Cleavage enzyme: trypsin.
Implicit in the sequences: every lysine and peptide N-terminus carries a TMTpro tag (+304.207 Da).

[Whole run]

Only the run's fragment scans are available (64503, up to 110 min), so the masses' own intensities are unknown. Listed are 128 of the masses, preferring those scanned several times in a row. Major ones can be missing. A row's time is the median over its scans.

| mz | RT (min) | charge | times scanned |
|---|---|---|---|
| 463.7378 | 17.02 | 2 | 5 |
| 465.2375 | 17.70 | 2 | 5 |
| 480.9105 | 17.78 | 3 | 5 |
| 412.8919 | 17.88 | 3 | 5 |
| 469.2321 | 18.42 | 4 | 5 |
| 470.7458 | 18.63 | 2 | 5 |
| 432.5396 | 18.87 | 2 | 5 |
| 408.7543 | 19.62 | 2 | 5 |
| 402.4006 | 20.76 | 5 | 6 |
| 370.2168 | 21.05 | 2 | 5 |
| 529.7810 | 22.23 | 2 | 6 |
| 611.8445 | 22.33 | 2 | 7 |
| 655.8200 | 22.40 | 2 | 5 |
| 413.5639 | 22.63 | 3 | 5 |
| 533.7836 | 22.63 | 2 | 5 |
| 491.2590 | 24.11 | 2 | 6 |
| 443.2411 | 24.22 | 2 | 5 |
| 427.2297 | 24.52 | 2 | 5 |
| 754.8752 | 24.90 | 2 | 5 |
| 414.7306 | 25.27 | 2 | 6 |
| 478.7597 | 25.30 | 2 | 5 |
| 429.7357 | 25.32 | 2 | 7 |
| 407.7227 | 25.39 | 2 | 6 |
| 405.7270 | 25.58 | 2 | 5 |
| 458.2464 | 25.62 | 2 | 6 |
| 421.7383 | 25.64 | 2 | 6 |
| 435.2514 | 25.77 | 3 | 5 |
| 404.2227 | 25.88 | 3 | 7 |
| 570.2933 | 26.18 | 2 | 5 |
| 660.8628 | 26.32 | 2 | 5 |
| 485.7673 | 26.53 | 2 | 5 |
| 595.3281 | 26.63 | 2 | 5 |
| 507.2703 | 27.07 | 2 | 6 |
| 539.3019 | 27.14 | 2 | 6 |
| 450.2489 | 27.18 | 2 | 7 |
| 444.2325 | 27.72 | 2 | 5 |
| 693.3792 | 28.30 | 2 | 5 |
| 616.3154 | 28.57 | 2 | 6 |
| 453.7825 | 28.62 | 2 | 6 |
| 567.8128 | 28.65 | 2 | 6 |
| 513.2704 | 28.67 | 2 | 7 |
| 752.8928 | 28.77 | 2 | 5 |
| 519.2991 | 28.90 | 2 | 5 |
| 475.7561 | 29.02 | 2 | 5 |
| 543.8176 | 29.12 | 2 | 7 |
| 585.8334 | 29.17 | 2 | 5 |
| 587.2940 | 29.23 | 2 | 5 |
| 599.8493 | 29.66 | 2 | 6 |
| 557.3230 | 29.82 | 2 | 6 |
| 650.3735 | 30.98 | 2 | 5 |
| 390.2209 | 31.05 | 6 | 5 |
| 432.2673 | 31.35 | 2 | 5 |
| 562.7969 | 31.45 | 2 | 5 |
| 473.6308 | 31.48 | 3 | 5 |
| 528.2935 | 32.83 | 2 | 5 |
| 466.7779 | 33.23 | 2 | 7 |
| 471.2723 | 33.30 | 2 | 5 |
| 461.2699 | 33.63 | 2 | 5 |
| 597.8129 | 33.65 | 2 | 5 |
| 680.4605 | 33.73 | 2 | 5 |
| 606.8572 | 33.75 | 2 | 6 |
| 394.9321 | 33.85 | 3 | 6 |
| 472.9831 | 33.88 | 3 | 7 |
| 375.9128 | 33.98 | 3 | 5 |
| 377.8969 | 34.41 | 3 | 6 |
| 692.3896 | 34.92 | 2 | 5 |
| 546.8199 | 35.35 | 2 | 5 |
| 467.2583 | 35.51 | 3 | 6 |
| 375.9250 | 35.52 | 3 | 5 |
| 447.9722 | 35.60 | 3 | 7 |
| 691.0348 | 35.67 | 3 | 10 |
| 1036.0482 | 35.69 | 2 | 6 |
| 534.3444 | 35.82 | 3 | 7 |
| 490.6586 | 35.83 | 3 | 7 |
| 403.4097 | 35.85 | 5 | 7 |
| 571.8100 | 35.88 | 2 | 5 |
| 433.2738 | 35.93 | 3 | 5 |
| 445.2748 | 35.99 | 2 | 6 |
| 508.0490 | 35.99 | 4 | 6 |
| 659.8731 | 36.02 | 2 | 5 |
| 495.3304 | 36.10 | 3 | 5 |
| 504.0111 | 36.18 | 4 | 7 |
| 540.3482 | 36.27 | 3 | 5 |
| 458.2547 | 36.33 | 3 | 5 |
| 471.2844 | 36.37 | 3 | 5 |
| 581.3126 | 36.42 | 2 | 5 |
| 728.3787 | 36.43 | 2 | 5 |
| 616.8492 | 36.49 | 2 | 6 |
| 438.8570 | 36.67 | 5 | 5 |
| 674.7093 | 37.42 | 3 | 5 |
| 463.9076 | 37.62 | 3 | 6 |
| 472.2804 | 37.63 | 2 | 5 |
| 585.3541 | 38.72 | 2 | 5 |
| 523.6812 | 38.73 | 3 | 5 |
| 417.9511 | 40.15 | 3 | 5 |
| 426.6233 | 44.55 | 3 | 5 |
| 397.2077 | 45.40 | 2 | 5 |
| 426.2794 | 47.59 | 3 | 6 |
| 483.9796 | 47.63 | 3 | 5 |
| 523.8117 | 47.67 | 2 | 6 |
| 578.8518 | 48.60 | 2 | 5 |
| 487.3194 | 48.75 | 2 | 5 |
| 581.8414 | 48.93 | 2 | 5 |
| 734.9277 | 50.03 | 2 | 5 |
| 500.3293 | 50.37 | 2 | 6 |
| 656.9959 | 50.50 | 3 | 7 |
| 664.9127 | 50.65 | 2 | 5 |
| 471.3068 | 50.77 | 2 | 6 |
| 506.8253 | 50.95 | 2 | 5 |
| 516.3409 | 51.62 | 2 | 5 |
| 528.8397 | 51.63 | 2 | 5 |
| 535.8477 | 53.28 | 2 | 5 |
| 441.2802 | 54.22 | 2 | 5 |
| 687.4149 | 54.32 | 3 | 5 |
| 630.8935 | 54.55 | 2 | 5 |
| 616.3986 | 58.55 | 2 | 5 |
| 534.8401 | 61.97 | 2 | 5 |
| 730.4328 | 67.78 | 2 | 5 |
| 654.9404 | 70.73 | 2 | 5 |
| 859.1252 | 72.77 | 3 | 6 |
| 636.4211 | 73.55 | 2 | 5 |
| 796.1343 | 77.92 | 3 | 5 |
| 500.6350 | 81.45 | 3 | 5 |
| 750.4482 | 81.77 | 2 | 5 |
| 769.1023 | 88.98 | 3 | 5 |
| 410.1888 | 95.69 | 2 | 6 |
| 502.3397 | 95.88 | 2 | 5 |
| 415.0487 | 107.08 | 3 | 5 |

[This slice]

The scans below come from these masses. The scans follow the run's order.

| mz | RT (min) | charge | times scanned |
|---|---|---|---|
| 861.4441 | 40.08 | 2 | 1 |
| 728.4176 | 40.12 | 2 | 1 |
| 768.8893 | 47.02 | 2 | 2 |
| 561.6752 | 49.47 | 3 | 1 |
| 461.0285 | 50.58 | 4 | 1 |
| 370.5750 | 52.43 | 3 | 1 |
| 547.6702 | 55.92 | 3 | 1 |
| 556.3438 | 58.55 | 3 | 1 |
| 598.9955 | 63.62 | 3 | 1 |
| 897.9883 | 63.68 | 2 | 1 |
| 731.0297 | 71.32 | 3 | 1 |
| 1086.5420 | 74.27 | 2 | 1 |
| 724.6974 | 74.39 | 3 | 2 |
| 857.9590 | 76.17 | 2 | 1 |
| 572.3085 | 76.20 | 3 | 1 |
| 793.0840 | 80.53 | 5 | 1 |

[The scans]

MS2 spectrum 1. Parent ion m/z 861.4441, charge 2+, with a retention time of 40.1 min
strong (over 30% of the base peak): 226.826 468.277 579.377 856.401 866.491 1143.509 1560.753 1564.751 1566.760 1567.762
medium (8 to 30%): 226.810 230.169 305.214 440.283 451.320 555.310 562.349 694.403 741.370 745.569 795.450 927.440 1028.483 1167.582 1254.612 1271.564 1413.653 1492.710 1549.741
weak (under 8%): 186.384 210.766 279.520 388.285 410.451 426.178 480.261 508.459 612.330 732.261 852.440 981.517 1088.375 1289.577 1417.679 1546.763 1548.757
Fragment ions: cleaved tag (305.214) | a1 (440.283) | y1 (451.320) | b1 (468.277) | b2 (555.310) | y2-NH3 (562.349) | y2 (579.377) | b3 (612.330) | y3 (694.403) | b4 (741.370) | y4 (795.450) | prec-H2O++ (852.440) | b5 (856.401) | y5 (866.491) | b6 (927.440) | y6 (981.517) | b7 (1028.483) | b8 (1143.509) | y8 (1167.582) | y9 (1254.612) | b9 (1271.564)
Peptide call: YSGEDATDQK, probability 99%

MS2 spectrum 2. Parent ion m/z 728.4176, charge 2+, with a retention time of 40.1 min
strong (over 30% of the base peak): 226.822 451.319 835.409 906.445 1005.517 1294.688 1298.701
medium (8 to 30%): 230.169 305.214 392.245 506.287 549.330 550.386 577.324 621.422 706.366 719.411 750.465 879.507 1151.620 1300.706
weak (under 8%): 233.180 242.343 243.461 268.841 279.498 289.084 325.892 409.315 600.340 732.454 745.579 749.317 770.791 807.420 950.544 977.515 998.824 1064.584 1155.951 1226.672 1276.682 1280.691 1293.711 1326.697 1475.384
Fragment ions: cleaved tag (305.214) | b1 (392.245) | y1 (451.319) | y3 (621.422) | b4 (706.366) | prec-H2O++ (719.411) | y4-H2O (732.454) | y4 (750.465) | b5 (835.409) | a7 (977.515) | b7 (1005.517) | y7 (1064.584)
Peptide call: SAQDELGK, probability 40%

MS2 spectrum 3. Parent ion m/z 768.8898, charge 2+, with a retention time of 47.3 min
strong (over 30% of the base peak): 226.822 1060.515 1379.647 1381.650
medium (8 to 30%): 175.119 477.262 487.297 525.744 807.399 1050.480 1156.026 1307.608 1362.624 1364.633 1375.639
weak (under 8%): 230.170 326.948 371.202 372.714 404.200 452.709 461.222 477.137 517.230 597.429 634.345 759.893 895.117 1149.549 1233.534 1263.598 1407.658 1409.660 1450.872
Fragment ions: y1 (175.119) | y3-NH3 (371.202) | b2 (477.262) | y4 (487.297) | b4 (807.399) | b6 (1050.480) | y8 (1060.515) | b7 (1149.549) | b8 (1263.598)
Peptide call: GDW(ox)QNEVNVR, probability 75%

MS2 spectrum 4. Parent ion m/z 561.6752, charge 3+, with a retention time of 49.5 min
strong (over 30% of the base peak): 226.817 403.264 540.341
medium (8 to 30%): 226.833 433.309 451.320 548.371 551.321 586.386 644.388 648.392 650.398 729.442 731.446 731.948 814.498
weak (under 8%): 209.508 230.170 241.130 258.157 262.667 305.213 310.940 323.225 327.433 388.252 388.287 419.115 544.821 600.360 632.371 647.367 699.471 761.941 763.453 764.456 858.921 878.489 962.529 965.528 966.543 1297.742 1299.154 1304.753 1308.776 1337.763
Fragment ions: cleaved tag (305.213) | y4++ (403.264) | y1-H2O (433.309) | y1 (451.320) | prec-CH4SO+++ (540.341) | y2 (548.371) | b2 (551.321) | b3-CH4SO (586.386) | b3-H2O (632.371) | b3 (650.398) | b4-CH4SO (699.471) | b5-CH4SO (814.498) | b5 (878.489)
Peptide call: M(ox)VVIDTRPK, probability 95%

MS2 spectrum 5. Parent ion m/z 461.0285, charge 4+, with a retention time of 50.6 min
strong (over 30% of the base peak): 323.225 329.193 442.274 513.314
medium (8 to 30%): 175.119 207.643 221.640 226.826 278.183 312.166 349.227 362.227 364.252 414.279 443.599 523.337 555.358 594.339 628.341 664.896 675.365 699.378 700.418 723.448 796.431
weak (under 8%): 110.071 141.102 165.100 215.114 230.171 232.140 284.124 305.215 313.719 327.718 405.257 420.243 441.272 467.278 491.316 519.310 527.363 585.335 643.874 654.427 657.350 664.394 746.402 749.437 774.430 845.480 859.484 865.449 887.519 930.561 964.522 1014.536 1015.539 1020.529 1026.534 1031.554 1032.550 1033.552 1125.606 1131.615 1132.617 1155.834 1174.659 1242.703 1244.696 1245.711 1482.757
Fragment ions: no ion series assigned
Peptide call: no peptide assigned

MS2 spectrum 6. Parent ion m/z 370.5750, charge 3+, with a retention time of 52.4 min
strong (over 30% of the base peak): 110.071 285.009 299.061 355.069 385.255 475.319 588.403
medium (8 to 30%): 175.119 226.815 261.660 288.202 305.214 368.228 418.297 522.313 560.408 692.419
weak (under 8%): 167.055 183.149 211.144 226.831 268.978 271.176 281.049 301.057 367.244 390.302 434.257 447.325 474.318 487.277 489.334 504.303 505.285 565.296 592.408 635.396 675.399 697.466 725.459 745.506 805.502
Fragment ions: immonium H (110.071) | y1 (175.119) | int PL-CO (183.149) | int PL (211.144) | y4++ (261.660) | y2-NH3 (271.176) | y2 (288.202) | cleaved tag (305.214) | y3-H2O (367.244) | y3-NH3 (368.228) | y3 (385.255) | a1 (390.302) | b1 (418.297) | a2 (447.325) | b2 (475.319) | y4-H2O (504.303) | y4-NH3 (505.285) | y4 (522.313) | a3 (560.408) | b3 (588.403) | y5 (635.396) | y6-NH3 (675.399) | y6 (692.419) | a4 (697.466) | b4 (725.459)
Peptide call: LGIHPLR, probability 99%

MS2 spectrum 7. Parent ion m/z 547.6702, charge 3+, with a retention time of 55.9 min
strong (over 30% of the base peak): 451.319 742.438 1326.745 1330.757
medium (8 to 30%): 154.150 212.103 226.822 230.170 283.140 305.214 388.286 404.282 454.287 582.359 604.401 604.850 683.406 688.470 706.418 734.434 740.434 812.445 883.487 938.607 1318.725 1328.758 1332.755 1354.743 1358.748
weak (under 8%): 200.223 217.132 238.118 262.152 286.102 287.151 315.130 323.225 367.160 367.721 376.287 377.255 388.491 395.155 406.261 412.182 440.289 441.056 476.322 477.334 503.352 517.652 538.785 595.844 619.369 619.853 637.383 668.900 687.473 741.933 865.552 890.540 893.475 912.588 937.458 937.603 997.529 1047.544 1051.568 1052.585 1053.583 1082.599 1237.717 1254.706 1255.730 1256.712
Fragment ions: cleaved tag (305.214) | y4++ (367.721) | a1 (376.287) | b1 (404.282) | y1 (451.319) | b5++ (454.287) | b2 (503.352) | b8++ (595.844) | b3 (604.401) | y8++ (619.369) | y3 (637.383) | y4 (734.434) | y5 (890.540) | y8 (1237.717)
Peptide call: VVTFRPGQ(deam)K, probability 98%

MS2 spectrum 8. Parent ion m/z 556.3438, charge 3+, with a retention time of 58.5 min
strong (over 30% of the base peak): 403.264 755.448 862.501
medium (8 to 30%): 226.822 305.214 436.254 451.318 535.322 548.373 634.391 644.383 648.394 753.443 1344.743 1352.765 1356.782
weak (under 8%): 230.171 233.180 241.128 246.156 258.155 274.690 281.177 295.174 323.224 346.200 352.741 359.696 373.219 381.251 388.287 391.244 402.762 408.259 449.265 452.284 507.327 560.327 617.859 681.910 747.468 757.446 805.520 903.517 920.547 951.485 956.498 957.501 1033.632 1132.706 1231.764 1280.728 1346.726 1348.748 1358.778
Against scan 4, the neutral mass is about 15.99 Da lighter. The peaks in common include that scan's y1, y2 and y4++. Moved by the same mass: scan 4's b2 to 535.322, b3 to 634.391, b5 to 862.501.
Fragment ions: int TR (258.155) | y2++ (274.690) | cleaved tag (305.214) | y3++ (352.741) | y4++ (403.264) | a1 (408.259) | b1 (436.254) | y1 (451.318) | a2 (507.327) | b2 (535.322) | y2 (548.373) | b7++ (560.327) | b3 (634.391) | b4 (747.468) | y4 (805.520) | b5 (862.501) | y5-NH3 (903.517) | y5 (920.547) | y6 (1033.632) | y7 (1132.706) | y8 (1231.764)
Peptide call: MVVIDTRPK, probability 99%

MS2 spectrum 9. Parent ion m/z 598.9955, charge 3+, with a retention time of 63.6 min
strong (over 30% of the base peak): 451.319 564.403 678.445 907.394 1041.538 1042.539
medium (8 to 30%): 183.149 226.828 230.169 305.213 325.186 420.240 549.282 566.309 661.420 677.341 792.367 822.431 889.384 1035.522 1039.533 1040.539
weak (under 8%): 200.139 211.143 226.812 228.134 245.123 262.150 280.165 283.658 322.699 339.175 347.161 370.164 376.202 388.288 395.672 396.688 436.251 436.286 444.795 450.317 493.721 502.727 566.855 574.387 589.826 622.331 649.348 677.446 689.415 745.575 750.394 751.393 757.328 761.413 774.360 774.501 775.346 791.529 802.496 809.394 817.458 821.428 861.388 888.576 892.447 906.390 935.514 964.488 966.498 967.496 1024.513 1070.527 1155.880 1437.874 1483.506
Fragment ions: int PL-CO (183.149) | int LN-CO (200.139) | int PL (211.143) | int LN (228.134) | cleaved tag (305.213) | int PLN (325.186) | b1 (420.240) | y5-NH3++ (436.286) | y5++ (444.795) | y1 (451.319) | b2 (549.282) | y2 (564.403) | a3 (649.348) | y3-NH3 (661.420) | b3 (677.341) | y3 (678.445) | b4-H2O (774.360) | y4-NH3 (774.501) | b4-NH3 (775.346) | y4 (791.529) | b4 (792.367) | y5 (888.576) | b5-H2O (889.384) | b5 (907.394)
Peptide call: DEQDDPLNLK, probability 99%

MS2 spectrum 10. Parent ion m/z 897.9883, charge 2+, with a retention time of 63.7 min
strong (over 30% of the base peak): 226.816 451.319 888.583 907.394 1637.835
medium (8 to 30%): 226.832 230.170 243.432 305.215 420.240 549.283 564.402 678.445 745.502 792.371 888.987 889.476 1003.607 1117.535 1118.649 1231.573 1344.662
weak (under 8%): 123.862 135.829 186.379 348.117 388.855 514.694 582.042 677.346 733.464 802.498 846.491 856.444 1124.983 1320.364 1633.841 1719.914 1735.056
Same neutral mass as scan 9, in a different charge state and at about the same time. Recurring here: scan 9's b2, b3, b4, b5, y1, y2, y3 and y5.
Fragment ions: cleaved tag (305.215) | b1 (420.240) | y1 (451.319) | b2 (549.283) | y2 (564.402) | b3 (677.346) | y3 (678.445) | b4 (792.371) | y5 (888.583) | prec-H2O++ (888.987) | prec-NH3++ (889.476) | b5 (907.394) | y6 (1003.607) | b7 (1117.535) | y7 (1118.649) | b8 (1231.573) | b9 (1344.662)
Peptide call: DEQDDPLNLK, probability 99%

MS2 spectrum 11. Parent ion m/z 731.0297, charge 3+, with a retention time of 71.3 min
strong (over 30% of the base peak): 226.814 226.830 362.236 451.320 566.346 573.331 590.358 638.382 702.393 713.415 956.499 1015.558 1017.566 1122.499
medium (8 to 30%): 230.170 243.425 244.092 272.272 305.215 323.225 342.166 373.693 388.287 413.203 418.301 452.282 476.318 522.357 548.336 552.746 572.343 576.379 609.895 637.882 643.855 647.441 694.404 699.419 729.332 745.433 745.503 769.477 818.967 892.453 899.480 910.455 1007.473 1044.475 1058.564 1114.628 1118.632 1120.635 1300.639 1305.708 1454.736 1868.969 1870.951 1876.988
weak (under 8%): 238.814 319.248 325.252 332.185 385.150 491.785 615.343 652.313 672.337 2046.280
Fragment ions: int GGE (244.092) | cleaved tag (305.215) | b1 (362.236) | y1 (451.320) | y2-H2O (548.336) | y2 (566.346) | b3 (573.331) | y3 (713.415) | b5 (892.453) | y5 (899.480) | y6 (956.499) | b6 (1007.473) | b7 (1122.499)
Peptide call: GPNW(kyn)EDDLGGEFDK, probability 90%

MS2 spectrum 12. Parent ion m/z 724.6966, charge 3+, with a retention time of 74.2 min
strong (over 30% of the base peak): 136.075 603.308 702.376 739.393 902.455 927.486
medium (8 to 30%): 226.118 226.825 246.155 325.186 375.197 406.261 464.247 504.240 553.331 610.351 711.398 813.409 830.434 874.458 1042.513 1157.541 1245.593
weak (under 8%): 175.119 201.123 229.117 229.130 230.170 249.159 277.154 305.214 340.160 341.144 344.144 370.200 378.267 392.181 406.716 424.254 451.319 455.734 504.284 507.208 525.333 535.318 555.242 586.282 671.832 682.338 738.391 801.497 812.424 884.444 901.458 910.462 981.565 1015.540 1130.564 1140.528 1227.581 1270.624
Fragment ions: immonium Y (136.075) | y1 (175.119) | int LD-CO (201.123) | int PQ (226.118) | int LD (229.117) | y2-NH3 (229.130) | y2 (246.155) | int YL-CO (249.159) | int YL (277.154) | cleaved tag (305.214) | int PQV (325.186) | int DPQ (341.144) | int LDD (344.144) | y3 (375.197) | a1 (378.267) | int YLD (392.181) | b1 (406.261) | y7-H2O++ (406.716) | int PQVV (424.254) | y8-NH3++ (455.734) | y8++ (464.247) | y4 (504.240) | int YLDD (507.208) | a2 (525.333) | b2-H2O (535.318) | b2 (553.331) | y5-NH3 (586.282) | y5 (603.308) | b3 (610.351) | int PQVVEE (682.338) | y6 (702.376) | a4 (711.398) | b4 (739.393) | y7-H2O (812.424) | y7-NH3 (813.409) | y7 (830.434) | a5 (874.458) | b5-H2O (884.444) | b5 (902.455) | y8-NH3 (910.462) | y8 (927.486) | b6 (1015.540) | y9 (1042.513) | b7 (1130.564) | y10 (1157.541) | b8-H2O (1227.581) | b8 (1245.593) | y11 (1270.624)
Peptide call: TFGEYLDDPQVVEEAR, probability 99%

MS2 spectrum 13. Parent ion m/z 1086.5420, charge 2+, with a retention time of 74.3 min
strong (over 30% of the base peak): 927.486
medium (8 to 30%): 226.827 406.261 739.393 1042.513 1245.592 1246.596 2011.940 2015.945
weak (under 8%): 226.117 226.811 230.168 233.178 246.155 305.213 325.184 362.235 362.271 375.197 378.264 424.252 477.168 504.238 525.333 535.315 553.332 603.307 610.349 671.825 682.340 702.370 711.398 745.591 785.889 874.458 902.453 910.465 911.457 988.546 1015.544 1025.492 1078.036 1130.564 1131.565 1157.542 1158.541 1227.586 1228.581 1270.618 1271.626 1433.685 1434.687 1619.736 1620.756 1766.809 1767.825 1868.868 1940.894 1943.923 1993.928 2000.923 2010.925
Same neutral mass as scan 12, at another charge and at about the same time. Recurring here: that scan's y3, y4, y5, y6, y8, y9, y10 and y11.
Fragment ions: int PQ (226.117) | y2 (246.155) | cleaved tag (305.213) | int PQV (325.184) | y3 (375.197) | a1 (378.264) | b1 (406.261) | int PQVV (424.252) | y4 (504.238) | a2 (525.333) | b2-H2O (535.315) | b2 (553.332) | y5 (603.307) | b3 (610.349) | int PQVVEE (682.340) | y6 (702.370) | a4 (711.398) | b4 (739.393) | a5 (874.458) | b5 (902.453) | y8-NH3 (910.465) | y8 (927.486) | b6 (1015.544) | y9-NH3 (1025.492) | y9 (1042.513) | b7 (1130.564) | b7 isotope (1131.565) | y10 (1157.542) | y10 isotope (1158.541) | b8-H2O (1227.586) | b8-H2O isotope (1228.581) | b8 (1245.592) | b8 isotope (1246.596) | y11 (1270.618) | y12 (1433.685) | y14 (1619.736) | y15 (1766.809)
Peptide call: TFGEYLDDPQVVEEAR, probability 99%

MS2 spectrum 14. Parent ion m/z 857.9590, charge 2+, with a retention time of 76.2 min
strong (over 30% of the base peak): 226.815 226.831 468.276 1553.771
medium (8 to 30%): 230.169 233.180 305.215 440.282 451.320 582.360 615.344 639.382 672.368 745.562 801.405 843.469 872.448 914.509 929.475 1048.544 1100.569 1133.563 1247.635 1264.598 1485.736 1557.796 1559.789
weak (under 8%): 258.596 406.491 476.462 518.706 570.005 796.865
Fragment ions: cleaved tag (305.215) | a1 (440.282) | y1 (451.320) | b1 (468.276) | y2 (582.360) | b2 (615.344) | y3 (639.382) | b3 (672.368) | b4 (801.405) | y5 (843.469) | b5 (872.448) | y6 (914.509) | b6 (929.475) | y8 (1100.569) | b8 (1133.563) | y9 (1247.635) | b9 (1264.598)
Peptide call: YFGEAGFGMK, probability 99%

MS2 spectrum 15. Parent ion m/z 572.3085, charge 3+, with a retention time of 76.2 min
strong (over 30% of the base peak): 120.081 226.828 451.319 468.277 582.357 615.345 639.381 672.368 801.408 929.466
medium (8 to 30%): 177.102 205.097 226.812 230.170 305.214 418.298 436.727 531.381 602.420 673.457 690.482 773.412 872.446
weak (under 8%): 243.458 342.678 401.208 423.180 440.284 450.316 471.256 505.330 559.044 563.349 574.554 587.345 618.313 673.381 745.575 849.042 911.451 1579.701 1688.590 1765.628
Same neutral mass as scan 14, at another charge and at about the same time. Shared peaks include scan 14's b2, b3, b4, b5, b6, y1, y2 and y3.
Fragment ions: immonium F (120.081) | int FG-CO (177.102) | int FG (205.097) | cleaved tag (305.214) | a1 (440.284) | y1 (451.319) | b1 (468.277) | y2 (582.357) | a2 (587.345) | b2 (615.345) | y3 (639.381) | b3 (672.368) | a4 (773.412) | b4 (801.408) | b5 (872.446) | b6-H2O (911.451) | b6 (929.466)
Peptide call: YFGEAGFGMK, probability 99%

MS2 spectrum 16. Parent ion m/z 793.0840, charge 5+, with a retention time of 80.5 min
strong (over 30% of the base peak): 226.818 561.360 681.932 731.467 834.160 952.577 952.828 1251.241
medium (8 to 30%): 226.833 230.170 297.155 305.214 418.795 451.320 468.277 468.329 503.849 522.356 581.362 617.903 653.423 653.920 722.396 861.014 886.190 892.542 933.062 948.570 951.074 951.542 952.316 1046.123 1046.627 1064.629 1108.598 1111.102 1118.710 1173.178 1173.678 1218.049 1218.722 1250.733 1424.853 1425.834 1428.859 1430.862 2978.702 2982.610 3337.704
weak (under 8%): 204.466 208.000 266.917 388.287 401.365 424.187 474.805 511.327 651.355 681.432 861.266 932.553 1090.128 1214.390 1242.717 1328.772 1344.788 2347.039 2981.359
Fragment ions: int PAQ (297.155) | cleaved tag (305.214) | b2++ (418.795) | y1 (451.320) | b3++ (468.329) | b4++ (503.849) | y2 (522.356) | b5++ (561.360) | b6++ (617.903) | b7++ (653.423) | b7++ isotope (653.920) | b8++ (681.932) | b9++ (731.467) | y17+++ (834.160) | y19+++ (886.190) | y11++ (932.553) | y11++ isotope (933.062) | y13++ (1046.123) | y17++ (1250.733) | y17++ isotope (1251.241) | y19++ (1328.772)
Peptide call: KVVADIAGVPAQINIAEVRKPELDAK, probability 90%

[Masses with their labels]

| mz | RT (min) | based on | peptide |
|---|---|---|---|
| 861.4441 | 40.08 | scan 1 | YSGEDATDQK |
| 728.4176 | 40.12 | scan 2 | SAQDELGK (only a guess) |
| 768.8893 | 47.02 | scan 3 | GDW(ox)QNEVNVR (uncertain) |
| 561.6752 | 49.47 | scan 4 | M(ox)VVIDTRPK |
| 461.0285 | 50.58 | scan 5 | no label |
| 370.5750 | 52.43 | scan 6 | LGIHPLR |
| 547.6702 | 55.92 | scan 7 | VVTFRPGQ(deam)K |
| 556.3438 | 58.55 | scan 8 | MVVIDTRPK |
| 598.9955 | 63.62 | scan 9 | DEQDDPLNLK |
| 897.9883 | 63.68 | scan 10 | DEQDDPLNLK |
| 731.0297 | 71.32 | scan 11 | GPNW(kyn)EDDLGGEFDK |
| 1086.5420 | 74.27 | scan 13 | TFGEYLDDPQVVEEAR |
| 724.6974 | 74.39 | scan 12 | TFGEYLDDPQVVEEAR |
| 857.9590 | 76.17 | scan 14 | YFGEAGFGMK |
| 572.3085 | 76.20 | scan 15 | YFGEAGFGMK |
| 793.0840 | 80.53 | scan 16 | KVVADIAGVPAQINIAEVRKPELDAK |